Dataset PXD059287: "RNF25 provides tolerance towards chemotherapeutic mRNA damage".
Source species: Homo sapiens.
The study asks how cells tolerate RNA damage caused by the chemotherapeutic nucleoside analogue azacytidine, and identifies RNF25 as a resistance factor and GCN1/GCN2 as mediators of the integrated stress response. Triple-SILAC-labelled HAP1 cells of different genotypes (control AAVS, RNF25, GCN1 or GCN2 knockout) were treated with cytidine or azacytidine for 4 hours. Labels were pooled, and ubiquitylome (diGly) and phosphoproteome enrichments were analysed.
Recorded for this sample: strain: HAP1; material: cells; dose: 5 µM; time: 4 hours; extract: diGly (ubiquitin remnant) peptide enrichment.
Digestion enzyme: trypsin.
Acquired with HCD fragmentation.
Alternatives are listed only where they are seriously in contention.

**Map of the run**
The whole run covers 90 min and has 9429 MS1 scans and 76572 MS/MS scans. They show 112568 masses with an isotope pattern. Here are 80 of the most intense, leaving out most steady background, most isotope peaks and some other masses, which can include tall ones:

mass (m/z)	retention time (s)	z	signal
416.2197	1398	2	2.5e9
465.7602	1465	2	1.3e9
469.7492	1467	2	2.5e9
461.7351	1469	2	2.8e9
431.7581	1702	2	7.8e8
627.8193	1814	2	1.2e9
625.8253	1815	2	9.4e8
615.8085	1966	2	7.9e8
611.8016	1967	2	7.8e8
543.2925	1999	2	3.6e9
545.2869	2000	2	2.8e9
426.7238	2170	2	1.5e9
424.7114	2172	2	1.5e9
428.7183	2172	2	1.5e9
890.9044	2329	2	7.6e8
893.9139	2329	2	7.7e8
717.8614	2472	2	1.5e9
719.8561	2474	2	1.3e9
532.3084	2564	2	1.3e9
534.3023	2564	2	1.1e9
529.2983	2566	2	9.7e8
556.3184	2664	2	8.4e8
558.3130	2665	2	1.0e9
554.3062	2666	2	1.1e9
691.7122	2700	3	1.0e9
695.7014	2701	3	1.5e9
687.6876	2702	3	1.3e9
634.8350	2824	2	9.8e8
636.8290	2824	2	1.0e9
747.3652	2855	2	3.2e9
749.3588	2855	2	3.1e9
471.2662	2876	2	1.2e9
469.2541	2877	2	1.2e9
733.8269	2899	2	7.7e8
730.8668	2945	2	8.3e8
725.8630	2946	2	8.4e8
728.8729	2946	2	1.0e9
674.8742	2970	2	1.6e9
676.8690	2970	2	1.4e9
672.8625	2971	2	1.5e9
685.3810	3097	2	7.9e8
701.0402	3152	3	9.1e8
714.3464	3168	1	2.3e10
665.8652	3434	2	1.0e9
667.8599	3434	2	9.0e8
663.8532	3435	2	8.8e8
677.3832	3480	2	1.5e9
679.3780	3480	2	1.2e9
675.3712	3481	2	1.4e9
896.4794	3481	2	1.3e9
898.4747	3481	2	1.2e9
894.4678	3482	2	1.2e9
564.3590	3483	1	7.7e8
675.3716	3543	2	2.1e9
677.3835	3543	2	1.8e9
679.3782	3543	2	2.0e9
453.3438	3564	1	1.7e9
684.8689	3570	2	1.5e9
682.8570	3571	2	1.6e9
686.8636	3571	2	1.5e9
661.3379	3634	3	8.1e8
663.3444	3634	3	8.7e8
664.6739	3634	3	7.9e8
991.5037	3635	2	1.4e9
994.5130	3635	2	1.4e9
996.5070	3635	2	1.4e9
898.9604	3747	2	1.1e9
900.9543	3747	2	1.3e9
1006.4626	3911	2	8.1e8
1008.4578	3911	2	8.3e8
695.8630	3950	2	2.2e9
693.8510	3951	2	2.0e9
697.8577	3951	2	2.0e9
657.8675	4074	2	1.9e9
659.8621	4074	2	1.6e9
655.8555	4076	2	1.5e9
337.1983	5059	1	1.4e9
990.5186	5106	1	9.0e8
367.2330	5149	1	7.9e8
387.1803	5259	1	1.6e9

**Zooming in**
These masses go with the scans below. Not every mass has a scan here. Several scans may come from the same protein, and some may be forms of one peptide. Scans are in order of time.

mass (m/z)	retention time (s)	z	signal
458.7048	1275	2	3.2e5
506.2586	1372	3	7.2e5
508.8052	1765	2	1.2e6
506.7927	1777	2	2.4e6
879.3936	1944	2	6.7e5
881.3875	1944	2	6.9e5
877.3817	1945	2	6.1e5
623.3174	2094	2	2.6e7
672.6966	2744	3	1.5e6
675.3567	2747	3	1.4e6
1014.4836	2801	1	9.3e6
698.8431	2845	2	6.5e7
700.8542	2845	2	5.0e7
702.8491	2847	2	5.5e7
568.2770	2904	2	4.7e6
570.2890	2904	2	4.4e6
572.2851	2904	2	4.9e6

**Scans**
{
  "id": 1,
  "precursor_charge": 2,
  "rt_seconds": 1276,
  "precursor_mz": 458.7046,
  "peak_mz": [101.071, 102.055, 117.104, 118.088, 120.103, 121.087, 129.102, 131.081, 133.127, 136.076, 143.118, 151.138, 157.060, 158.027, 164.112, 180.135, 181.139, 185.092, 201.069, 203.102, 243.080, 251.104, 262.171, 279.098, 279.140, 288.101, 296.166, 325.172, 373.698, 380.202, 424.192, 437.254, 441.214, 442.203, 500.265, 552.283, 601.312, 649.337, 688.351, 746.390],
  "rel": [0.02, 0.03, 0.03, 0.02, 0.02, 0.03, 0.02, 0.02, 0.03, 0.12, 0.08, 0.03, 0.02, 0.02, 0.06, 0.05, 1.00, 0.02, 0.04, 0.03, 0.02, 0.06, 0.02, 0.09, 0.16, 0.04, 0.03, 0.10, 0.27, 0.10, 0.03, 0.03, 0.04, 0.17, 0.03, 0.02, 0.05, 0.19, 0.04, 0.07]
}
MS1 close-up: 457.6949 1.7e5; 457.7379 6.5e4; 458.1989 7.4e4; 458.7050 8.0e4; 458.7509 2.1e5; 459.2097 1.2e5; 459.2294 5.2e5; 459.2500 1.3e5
Top candidate: C[+125.0477]STGYEK[+4.0251]
Conf.: probable, 85%
Also possible: another sequence or form (unlikely, 15%)
From: Nuclear pore complex protein Nup153 (NUP153, P49790)
Annotation:
136.076: Imm-Y
601.312: y5
288.101: a2
688.351: y6
201.069: a1
500.265: y4
151.138: y1
133.127: y1-H2O
102.055: Imm-E
262.171: y2-H2O

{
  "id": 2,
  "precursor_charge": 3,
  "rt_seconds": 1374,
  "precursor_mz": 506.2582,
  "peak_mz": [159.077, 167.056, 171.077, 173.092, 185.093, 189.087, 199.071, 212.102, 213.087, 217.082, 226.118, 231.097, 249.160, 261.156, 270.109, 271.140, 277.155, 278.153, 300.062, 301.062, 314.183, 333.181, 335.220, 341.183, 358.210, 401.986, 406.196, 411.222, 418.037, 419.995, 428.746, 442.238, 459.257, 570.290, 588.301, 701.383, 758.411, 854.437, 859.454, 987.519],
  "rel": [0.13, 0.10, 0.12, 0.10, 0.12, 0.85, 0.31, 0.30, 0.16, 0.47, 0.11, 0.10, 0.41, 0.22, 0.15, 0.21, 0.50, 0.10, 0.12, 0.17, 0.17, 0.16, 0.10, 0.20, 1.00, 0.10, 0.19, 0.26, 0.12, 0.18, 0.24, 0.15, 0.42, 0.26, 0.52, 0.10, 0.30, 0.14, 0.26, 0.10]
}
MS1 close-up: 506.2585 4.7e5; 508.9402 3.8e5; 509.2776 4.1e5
Top candidate: DTAK(gg)QTGIETPNK
Conf.: confident, 99%
Also possible: none in contention
From: Nuclear pore complex protein Nup153 (NUP153, P49790)
Annotation:
358.210: y3
189.087: a2
588.301: y5
217.082: b2
459.257: y4
199.071: b2-H2O
212.102: PN internal
758.411: y7
570.290: y5-H2O
859.454: y8
261.156: y2
341.183: y3-NH3
314.183: AK(gg) internal
213.087: ET-H2O internal
270.109: b3-H2O
159.077: TG internal
231.097: ET internal
701.383: y6
173.092: TA internal
987.519: y9

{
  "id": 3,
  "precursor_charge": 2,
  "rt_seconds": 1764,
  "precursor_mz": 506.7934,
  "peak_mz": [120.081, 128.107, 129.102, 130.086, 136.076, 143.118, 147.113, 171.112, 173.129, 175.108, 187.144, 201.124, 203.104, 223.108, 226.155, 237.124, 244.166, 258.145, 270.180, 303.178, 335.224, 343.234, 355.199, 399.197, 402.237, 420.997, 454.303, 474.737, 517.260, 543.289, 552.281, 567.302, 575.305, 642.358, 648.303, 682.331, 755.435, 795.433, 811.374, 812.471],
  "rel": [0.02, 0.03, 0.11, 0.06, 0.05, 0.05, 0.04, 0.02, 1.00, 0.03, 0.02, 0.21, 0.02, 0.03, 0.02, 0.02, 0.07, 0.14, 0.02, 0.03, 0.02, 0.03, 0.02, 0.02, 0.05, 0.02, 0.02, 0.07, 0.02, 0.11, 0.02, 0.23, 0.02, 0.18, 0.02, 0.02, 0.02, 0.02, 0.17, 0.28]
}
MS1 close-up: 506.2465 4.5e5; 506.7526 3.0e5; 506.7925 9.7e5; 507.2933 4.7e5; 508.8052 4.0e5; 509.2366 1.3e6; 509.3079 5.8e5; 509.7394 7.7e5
Top candidate: TVGIVGNQPK
Conf.: confident, 99%
Also possible: none in contention
From: Propionyl-CoA carboxylase beta chain, mitochondrial (PCCB, P05166)
Annotation:
173.129: a2
812.471: y8
201.124: b2
642.358: y6
258.145: b3
129.102: y1-H2O
543.289: y5
244.166: y2
130.086: y1-NH3
143.118: GI-CO internal
147.113: y1
355.199: y3-NH3
795.433: y8-NH3
399.197: VGNQ internal
171.112: GI internal
755.435: y7
270.180: VGI internal
226.155: y2-H2O

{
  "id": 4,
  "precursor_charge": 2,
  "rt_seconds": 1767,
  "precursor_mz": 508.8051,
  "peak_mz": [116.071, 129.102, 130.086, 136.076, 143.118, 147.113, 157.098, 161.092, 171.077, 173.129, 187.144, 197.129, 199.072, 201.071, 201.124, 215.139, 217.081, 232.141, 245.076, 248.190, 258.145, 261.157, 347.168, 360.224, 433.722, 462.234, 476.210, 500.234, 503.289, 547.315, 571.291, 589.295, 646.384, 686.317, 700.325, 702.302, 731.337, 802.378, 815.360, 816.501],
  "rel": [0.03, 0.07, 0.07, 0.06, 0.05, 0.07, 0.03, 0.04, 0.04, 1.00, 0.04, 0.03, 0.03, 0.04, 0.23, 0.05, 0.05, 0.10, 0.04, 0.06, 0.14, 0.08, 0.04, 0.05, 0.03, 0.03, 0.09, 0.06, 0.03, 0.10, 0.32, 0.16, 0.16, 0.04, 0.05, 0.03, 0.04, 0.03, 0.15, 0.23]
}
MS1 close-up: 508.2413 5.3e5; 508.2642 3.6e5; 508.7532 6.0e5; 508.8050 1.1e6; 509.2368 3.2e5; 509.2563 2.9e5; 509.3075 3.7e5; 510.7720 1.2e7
Relative to scan 3, the neutral mass is about 4.02 Da heavier. Shared peaks include scan 3's b2 and b3. Shifted by that mass: scan 3's y2 to 248.190, y5 to 547.315, y6 to 646.384.
Top candidate: TVGIVGNQPK(+4)
Conf.: confident, 99%
Also possible: none in contention
From: Propionyl-CoA carboxylase beta chain, mitochondrial (PCCB, P05166)
Annotation:
173.129: a2
201.124: b2
646.384: y6
258.145: b3
547.315: y5
129.102: VG-CO internal
248.190: y2
157.098: VG internal

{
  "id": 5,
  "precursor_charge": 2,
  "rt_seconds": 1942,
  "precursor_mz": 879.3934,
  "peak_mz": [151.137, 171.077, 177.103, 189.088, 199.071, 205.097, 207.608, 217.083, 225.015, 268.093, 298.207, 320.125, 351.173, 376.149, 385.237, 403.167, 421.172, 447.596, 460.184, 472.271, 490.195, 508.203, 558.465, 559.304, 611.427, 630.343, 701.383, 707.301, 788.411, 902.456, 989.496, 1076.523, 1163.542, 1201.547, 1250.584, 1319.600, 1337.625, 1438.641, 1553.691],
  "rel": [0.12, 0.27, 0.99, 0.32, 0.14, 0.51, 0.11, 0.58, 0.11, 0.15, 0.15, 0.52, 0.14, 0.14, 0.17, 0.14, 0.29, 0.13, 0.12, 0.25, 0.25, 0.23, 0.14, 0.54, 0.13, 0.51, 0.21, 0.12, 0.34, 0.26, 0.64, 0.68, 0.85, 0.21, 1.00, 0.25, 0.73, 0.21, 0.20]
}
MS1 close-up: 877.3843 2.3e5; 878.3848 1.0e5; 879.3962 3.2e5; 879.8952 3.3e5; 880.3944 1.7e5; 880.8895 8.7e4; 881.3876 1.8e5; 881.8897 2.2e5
Top candidate: GFDTSSSSSNSAASSSFK(+4)
Conf.: confident, 99%
Also possible: none in contention
From: Nuclear pore complex protein Nup153 (NUP153, P49790)
Annotation:
1250.584: y13
177.103: a2
1163.542: y12
1337.625: y14
1076.523: y11
989.496: y10
217.083: DT internal
559.304: y5
320.125: b3
205.097: b2
630.343: y6
788.411: y8
189.088: TS internal
421.172: b4
171.077: TS-H2O internal
902.456: y9
490.195: b5-H2O
1319.600: y14-H2O
472.271: y4
508.203: b5
701.383: y7
1438.641: y15
1553.691: y16
385.237: y3
298.207: y2
199.071: DT-H2O internal
403.167: b4-H2O
376.149: SSSN internal
151.137: y1

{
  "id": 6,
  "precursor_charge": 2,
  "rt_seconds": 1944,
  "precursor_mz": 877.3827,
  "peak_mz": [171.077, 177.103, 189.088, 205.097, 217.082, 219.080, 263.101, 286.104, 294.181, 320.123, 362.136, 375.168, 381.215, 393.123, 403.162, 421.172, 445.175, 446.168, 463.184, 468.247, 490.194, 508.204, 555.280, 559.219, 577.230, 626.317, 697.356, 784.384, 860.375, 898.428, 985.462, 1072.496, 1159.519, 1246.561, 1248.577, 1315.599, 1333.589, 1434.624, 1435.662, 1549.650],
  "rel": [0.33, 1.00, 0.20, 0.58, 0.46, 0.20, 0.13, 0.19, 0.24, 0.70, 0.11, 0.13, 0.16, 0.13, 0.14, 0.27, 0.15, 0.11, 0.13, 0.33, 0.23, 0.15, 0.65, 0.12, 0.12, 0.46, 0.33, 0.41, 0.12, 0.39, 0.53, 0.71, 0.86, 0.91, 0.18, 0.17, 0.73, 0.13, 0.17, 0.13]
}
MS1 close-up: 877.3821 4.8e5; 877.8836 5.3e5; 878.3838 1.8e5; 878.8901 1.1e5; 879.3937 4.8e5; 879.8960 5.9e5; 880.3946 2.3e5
Compared with scan 5, this peptide measures about 4.02 Da lighter. Shared peaks include scan 5's b2, b3, b4 and b5. Moved by the same mass: scan 5's y2 to 294.181, y3 to 381.215, y4 to 468.247, y5 to 555.280, y6 to 626.317.
Top candidate: GFDTSSSSSNSAASSSFK
Conf.: confident, 99%
Also possible: none in contention
From: Nuclear pore complex protein Nup153 (NUP153, P49790)
Annotation:
177.103: a2
1246.561: y13
1159.519: y12
1333.589: y14
1072.496: y11
320.123: b3
555.280: y5
205.097: b2
985.462: y10
217.082: DT internal
626.317: y6
784.384: y8
898.428: y9
468.247: y4
171.077: TS-H2O internal
697.356: y7
421.172: b4
294.181: y2
490.194: b5-H2O
189.088: TS internal
1315.599: y14-H2O
381.215: y3
508.204: b5
403.162: b4-H2O
1549.650: y16
263.101: FD internal
1434.624: y15
577.230: b6-H2O

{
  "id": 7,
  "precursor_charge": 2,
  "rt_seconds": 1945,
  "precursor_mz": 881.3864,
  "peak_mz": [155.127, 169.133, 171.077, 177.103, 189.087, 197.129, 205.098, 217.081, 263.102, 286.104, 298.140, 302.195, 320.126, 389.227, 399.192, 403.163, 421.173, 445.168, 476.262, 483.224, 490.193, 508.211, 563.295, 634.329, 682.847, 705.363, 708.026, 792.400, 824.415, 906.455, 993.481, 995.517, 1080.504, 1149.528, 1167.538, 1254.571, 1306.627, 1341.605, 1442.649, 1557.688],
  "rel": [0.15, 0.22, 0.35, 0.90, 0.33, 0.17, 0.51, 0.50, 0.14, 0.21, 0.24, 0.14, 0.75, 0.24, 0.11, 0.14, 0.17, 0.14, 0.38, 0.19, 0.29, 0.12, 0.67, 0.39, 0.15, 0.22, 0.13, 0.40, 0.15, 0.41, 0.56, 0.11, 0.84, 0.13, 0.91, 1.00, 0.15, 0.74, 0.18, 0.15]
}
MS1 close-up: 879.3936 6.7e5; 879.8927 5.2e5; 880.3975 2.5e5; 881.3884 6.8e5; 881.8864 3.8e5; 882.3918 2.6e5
Compared with scan 6, the neutral mass is about 8.01 Da heavier. Recurring here: scan 6's b2, b3, b4 and b5. Shifted by that mass: scan 6's y2 to 302.195, y3 to 389.227, y4 to 476.262, y5 to 563.295, y6 to 634.329.
Top candidate: GFDTSSSSSNSAASSSFK(+8)
Conf.: confident, 99%
Also possible: none in contention
From: Nuclear pore complex protein Nup153 (NUP153, P49790)
Annotation:
1254.571: y13
1167.538: y12
177.103: a2
1080.504: y11
320.126: b3
1341.605: y14
563.295: y5
993.481: y10
205.098: b2
217.081: DT internal
906.455: y9
792.400: y8
634.329: y6
476.262: y4
171.077: TS-H2O internal
189.087: TS internal
490.193: b5-H2O
389.227: y3
705.363: y7
1442.649: y15
421.173: b4
1557.688: y16
155.127: y1
403.163: b4-H2O
302.195: y2
263.102: FD internal
1149.528: y12-H2O
508.211: b5

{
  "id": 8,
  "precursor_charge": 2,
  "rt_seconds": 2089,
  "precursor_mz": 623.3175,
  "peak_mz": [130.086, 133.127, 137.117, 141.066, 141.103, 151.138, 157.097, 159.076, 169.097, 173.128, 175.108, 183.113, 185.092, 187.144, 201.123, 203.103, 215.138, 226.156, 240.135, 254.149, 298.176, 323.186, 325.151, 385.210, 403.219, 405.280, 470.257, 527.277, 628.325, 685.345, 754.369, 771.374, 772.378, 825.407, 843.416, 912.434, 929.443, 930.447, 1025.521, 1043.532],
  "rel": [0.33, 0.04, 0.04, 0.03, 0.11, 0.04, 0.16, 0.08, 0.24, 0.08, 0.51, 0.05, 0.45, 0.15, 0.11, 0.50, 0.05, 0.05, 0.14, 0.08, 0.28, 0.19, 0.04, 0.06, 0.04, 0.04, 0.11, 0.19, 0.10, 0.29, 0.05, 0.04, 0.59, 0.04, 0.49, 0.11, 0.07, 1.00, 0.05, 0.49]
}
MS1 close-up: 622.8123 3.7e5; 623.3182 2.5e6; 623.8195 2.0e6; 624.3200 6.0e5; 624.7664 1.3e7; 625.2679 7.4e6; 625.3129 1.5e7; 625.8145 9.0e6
Top candidate: TTLSASGTGFGDK(+4)
Conf.: confident, 99%
Also possible: none in contention
From: Nuclear pore complex protein Nup153 (NUP153, P49790)
Annotation:
930.447: y10
772.378: y8
175.108: a2
203.103: b2
843.416: y9
1043.532: y11
185.092: b2-H2O
685.345: y7
298.176: b3-H2O
527.277: y5
323.186: y3
187.144: TL-CO internal
470.257: y4
912.434: y10-H2O
201.123: LS internal
628.325: y6
173.128: LS-CO internal
159.076: SA internal
385.210: b4-H2O
215.138: TL internal
183.113: LS-H2O internal
1025.521: y11-H2O
754.369: y8-H2O
133.127: y1-H2O
151.138: y1
403.219: b4
825.407: y9-H2O
141.066: SA-H2O internal

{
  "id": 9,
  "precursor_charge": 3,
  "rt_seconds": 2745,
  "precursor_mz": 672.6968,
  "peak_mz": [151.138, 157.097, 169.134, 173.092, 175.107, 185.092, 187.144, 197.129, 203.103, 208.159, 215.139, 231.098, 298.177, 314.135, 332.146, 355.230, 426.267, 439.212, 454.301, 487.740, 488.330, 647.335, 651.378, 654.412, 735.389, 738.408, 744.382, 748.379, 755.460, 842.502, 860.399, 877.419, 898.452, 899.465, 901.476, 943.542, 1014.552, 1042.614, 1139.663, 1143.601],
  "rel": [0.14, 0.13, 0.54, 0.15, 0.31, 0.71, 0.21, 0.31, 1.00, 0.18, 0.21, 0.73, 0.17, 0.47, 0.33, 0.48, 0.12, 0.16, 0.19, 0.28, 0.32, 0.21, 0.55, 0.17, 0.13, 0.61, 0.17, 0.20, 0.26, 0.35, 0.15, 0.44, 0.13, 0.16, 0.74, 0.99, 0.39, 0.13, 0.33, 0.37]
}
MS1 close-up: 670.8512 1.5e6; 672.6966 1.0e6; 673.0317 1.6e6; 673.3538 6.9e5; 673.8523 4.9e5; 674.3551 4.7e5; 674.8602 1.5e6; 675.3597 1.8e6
Top candidate: TEEK(+4)QQEPVTSTSLVFGK(+4)
Conf.: confident, 99%
Also possible: none in contention
From: Nuclear pore complex protein Nup153 (NUP153, P49790)
Annotation:
203.103: a2
943.542: y9
231.098: b2
169.134: PV-CO internal
355.230: y3
877.419: b7
842.502: y8
332.146: a3
1139.663: y11
197.129: PV internal
487.740: b8^2
755.460: y7
748.379: b6
454.301: y4
208.159: y2
654.412: y6
298.177: PVT internal
439.212: b7^2
860.399: b7-NH3
151.138: y1
1042.614: y10

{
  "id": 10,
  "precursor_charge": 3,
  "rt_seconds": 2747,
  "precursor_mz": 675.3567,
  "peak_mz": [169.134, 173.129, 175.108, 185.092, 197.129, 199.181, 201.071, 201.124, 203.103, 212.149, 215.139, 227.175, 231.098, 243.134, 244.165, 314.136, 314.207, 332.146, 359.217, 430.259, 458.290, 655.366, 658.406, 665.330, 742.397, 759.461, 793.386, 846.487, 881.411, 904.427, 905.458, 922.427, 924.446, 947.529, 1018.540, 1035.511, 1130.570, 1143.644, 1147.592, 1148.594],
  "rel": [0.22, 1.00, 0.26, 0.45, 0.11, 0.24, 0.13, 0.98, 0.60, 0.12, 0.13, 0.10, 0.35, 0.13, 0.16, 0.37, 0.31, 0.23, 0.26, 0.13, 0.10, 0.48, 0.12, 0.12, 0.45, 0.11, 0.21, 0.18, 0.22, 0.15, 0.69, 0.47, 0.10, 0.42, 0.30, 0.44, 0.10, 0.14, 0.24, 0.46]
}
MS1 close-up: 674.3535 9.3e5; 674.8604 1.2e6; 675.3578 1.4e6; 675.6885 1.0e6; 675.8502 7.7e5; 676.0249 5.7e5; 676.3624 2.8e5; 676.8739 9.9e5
Top candidate: TEEK(+8)QQEPVTSTSLVFGK(+8)
Conf.: confident, 99%
Also possible: none in contention
From: Nuclear pore complex protein Nup153 (NUP153, P49790)
Annotation:
203.103: a2
947.529: y9
231.098: b2
359.217: y3
332.146: a3
881.411: b7
846.487: y8
1143.644: y11
212.149: y2
658.406: y6
759.461: y7
458.290: y4

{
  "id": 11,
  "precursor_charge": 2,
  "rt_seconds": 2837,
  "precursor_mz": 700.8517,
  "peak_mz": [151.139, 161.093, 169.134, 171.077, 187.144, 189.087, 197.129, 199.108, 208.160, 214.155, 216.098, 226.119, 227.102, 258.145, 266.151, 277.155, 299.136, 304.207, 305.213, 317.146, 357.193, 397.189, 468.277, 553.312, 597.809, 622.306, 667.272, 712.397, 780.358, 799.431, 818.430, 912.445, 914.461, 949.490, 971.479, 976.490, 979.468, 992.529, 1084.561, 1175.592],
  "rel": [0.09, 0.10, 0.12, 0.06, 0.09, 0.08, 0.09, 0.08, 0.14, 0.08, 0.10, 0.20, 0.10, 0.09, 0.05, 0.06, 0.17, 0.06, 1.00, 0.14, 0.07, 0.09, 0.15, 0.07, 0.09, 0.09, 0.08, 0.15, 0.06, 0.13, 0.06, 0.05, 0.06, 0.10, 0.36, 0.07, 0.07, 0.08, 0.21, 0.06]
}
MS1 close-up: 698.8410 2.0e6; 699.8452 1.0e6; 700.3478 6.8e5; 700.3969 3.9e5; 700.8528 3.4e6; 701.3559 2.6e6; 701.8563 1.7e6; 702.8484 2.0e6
Top candidate: TSQLGDSPFYPGK(+4)
Conf.: confident, 99%
Also possible: none in contention
From: Nuclear pore complex protein Nup153 (NUP153, P49790)
Annotation:
305.213: y3
971.479: y9
1084.561: y10
299.136: b3-H2O
712.397: y6
468.277: y4
317.146: b3
208.160: y2
799.431: y7
161.093: a2
216.098: SQ internal
151.139: y1
597.809: y11-H2O^2
189.087: b2
171.077: b2-H2O
914.461: y8

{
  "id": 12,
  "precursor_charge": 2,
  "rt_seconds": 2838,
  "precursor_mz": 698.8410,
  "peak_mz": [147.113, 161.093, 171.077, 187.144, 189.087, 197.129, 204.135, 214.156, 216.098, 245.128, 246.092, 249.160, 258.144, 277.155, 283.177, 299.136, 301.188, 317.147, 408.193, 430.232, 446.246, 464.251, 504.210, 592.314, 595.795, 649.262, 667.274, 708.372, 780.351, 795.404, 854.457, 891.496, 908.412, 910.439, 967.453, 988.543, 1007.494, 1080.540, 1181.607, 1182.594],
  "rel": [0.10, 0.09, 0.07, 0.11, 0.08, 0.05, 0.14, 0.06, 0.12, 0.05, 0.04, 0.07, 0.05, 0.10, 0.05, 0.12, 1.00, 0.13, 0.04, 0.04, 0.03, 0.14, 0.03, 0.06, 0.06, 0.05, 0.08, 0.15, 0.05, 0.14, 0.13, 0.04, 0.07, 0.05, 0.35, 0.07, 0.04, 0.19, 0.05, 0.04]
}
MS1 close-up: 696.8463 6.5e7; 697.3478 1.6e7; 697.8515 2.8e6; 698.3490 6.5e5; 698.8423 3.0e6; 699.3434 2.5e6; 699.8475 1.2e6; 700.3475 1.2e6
Compared with scan 11, the neutral mass is about 4.02 Da lighter. The peaks in common include scan 11's b2 and b3. Shifted by that mass: scan 11's y1 to 147.113, y2 to 204.135, y3 to 301.188, y4 to 464.251, y6 to 708.372.
Top candidate: TSQLGDSPFYPGK
Conf.: confident, 99%
Also possible: none in contention
From: Nuclear pore complex protein Nup153 (NUP153, P49790)
Annotation:
301.188: y3
967.453: y9
1080.540: y10
708.372: y6
795.404: y7
464.251: y4
204.135: y2
317.147: b3
299.136: b3-H2O
216.098: SQ internal
147.113: y1
161.093: a2
189.087: b2
171.077: b2-H2O
595.795: y11-H2O^2
910.439: y8
283.177: y3-H2O
245.128: PF internal
430.232: b4
408.193: PFY internal

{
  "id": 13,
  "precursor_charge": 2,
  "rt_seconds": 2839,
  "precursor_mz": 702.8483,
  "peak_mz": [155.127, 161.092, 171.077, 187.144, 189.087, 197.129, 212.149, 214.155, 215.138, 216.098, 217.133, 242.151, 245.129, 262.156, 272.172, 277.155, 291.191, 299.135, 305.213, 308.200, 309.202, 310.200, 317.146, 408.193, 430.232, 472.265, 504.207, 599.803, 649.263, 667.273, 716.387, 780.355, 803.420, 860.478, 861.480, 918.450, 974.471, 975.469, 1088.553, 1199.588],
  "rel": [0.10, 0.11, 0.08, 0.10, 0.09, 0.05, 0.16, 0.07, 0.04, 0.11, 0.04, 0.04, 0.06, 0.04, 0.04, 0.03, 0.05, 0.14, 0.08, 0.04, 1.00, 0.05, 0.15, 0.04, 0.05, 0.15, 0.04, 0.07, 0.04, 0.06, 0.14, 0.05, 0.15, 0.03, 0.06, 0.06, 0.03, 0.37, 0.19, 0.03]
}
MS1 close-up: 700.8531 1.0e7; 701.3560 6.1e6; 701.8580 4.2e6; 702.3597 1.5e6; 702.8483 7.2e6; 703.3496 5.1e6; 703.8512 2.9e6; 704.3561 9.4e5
Against scan 12, this peptide measures about 8.01 Da heavier. The peaks in common include that scan's b2, b3 and b4. Moved by the same mass: scan 12's y1 to 155.127, y2 to 212.149, y3 to 309.202, y4 to 472.265, y6 to 716.387.
Top candidate: TSQLGDSPFYPGK(+8)
Conf.: confident, 99%
Also possible: none in contention
From: Nuclear pore complex protein Nup153 (NUP153, P49790)
Annotation:
309.202: y3
975.469: y9
1088.553: y10
212.149: y2
472.265: y4
317.146: b3
803.420: y7
716.387: y6
299.135: b3-H2O
216.098: SQ internal
161.092: a2
155.127: y1
189.087: b2
171.077: b2-H2O
214.155: QL-CO internal
599.803: y11-H2O^2
245.129: PF internal
918.450: y8
291.191: y3-H2O
430.232: b4
408.193: PFY internal
242.151: QL internal
217.133: PF-CO internal
1199.588: y11-NH3

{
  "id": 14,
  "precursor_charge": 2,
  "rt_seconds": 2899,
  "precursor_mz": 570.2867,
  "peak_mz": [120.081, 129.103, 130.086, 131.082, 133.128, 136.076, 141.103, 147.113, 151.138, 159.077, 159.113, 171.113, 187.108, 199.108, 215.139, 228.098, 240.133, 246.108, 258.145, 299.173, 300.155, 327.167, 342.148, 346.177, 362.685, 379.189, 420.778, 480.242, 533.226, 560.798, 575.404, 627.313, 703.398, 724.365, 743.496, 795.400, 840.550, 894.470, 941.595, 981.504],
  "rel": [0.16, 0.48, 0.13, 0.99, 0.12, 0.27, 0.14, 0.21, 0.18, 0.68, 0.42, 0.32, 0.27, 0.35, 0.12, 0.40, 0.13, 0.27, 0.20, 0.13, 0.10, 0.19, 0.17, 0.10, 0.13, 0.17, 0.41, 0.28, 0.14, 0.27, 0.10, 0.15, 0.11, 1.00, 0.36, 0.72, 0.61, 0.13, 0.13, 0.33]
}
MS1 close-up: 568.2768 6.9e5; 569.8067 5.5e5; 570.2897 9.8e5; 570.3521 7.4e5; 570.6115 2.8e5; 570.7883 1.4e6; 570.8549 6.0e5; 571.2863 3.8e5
Top candidate: SASVAPFTC[+125.0477]K[+4.0251]
Conf.: probable, 90%
Also possible: none in contention
From: Nuclear pore complex protein Nup153 (NUP153, P49790)
Annotation:
724.365: y5
131.082: a2
795.400: y6
159.077: b2
159.113: SV-CO internal
228.098: b3-H2O
981.504: y8
171.113: VA internal
480.242: y3
187.108: SV internal
246.108: b3
258.145: ASV internal
327.167: b4-H2O
151.138: y1
120.081: Imm-F
627.313: y4
362.685: y5^2
894.470: y7
240.133: ASV-H2O internal
133.128: y1-H2O
346.177: PFT internal

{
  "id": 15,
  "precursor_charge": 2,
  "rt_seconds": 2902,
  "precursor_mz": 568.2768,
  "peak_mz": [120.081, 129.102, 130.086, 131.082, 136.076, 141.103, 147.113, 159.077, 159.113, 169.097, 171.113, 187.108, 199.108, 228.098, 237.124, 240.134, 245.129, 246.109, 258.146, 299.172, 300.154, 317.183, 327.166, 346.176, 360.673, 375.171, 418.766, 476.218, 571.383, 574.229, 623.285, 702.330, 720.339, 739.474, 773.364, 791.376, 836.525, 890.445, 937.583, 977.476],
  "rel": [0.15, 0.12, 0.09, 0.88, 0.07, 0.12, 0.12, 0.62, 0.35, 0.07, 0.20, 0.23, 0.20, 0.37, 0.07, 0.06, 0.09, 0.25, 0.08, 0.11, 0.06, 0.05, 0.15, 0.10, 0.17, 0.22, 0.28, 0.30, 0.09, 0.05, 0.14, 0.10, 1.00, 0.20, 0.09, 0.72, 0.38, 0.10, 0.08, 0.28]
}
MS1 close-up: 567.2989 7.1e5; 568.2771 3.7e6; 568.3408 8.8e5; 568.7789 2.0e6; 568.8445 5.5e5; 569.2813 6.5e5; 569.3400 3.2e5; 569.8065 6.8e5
Relative to scan 14, the neutral mass is about 4.02 Da lighter. Shared peaks include scan 14's b2 and b3. Moved by the same mass, divided by the ion's charge: that scan's y1 to 147.113, y3 to 476.218, y4 to 623.285, y5 to 720.339, y5^2 to 360.673.
Top candidate: SASVAPFTC[+125.0477]K
Conf.: probable, 90%
Also possible: none in contention
From: Nuclear pore complex protein Nup153 (NUP153, P49790)
Annotation:
720.339: y5
131.082: a2
791.376: y6
159.077: b2
228.098: b3-H2O
159.113: SV-CO internal
476.218: y3
977.476: y8
246.109: b3
187.108: SV internal
375.171: y2
171.113: VA internal
360.673: y5^2
120.081: Imm-F
327.166: b4-H2O
623.285: y4
141.103: AP-CO internal
147.113: y1
129.102: y1-H2O
702.330: y5-H2O
346.176: PFT internal
890.445: y7
245.129: PF internal
130.086: y1-NH3
773.364: y6-H2O
258.146: ASV internal
169.097: AP internal
240.134: ASV-H2O internal
Further peaks fit a co-eluting peptide: TPTPPAPTLLK, 2+, precursor 568.34. Ions: b2 199.108, b3 300.154, y5 571.383, y7 739.474, y8 836.525

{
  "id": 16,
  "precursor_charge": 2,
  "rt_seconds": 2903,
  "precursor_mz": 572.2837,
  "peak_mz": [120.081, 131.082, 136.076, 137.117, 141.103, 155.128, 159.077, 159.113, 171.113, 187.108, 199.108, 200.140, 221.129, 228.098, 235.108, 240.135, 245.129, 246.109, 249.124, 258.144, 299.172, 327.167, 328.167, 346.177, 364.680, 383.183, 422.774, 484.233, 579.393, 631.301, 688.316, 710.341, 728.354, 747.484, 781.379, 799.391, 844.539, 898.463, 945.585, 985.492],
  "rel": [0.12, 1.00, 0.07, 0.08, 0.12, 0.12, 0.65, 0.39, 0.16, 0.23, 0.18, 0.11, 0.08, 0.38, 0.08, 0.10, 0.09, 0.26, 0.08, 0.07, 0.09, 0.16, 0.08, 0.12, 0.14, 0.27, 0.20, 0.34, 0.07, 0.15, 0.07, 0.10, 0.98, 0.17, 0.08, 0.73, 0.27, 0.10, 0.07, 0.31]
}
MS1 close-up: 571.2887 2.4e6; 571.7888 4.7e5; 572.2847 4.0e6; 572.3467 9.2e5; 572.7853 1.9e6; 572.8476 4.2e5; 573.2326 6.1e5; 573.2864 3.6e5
Relative to scan 15, the neutral mass is about 8.01 Da heavier. Recurring here: scan 15's b2 and b3. Shifted by that mass: that scan's y1 to 155.128, y2 to 383.183, y3 to 484.233, y4 to 631.301, y5 to 728.354.
Top candidate: SASVAPFTC[+125.0477]K[+8.0142]
Conf.: probable, 90%
Also possible: none in contention
From: Nuclear pore complex protein Nup153 (NUP153, P49790)
Annotation:
131.082: a2
728.354: y5
799.391: y6
159.077: b2
159.113: SV-CO internal
228.098: b3-H2O
484.233: y3
985.492: y8
383.183: y2
246.109: b3
187.108: SV internal
171.113: VA internal
327.167: b4-H2O
631.301: y4
364.680: y5^2
346.177: PFT internal
120.081: Imm-F
155.128: y1
898.463: y7
710.341: y5-H2O
240.135: ASV-H2O internal
245.129: PF internal
221.129: FT-CO internal
781.379: y6-H2O
249.124: FT internal
328.167: PFT-H2O internal
137.117: y1-H2O
258.144: ASV internal

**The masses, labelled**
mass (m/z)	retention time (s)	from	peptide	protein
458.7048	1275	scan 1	C[+125.0477]STGYEK[+4.0251]	NUP153
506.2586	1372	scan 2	DTAK(gg)QTGIETPNK	NUP153
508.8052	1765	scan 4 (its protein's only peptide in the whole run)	TVGIVGNQPK(+4)	PCCB (rests on one peptide)
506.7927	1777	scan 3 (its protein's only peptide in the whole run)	TVGIVGNQPK	PCCB (rests on one peptide)
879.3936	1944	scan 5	GFDTSSSSSNSAASSSFK(+4)	NUP153
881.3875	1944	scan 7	GFDTSSSSSNSAASSSFK(+8)	NUP153
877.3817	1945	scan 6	GFDTSSSSSNSAASSSFK	NUP153
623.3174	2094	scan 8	TTLSASGTGFGDK(+4)	NUP153
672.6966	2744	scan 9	TEEK(+4)QQEPVTSTSLVFGK(+4)	NUP153
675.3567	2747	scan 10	TEEK(+8)QQEPVTSTSLVFGK(+8)	NUP153
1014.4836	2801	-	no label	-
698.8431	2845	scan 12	TSQLGDSPFYPGK	NUP153
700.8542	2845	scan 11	TSQLGDSPFYPGK(+4)	NUP153
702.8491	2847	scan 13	TSQLGDSPFYPGK(+8)	NUP153
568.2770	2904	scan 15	SASVAPFTC[+125.0477]K	NUP153
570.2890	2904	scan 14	SASVAPFTC[+125.0477]K[+4.0251]	NUP153
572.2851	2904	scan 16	SASVAPFTC[+125.0477]K[+8.0142]	NUP153

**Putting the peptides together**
- Scans 1, 2, 5, 6, 7, 8, 9, 10, 11, 12, 13, 14, 15 and 16: 7 peptides of Nuclear pore complex protein Nup153 (NUP153, P49790). These scans cover residues 251-263, 404-410, 690-702, 706-718, 887-904, 1057-1066 and 1103-1120 of its 1475 residues.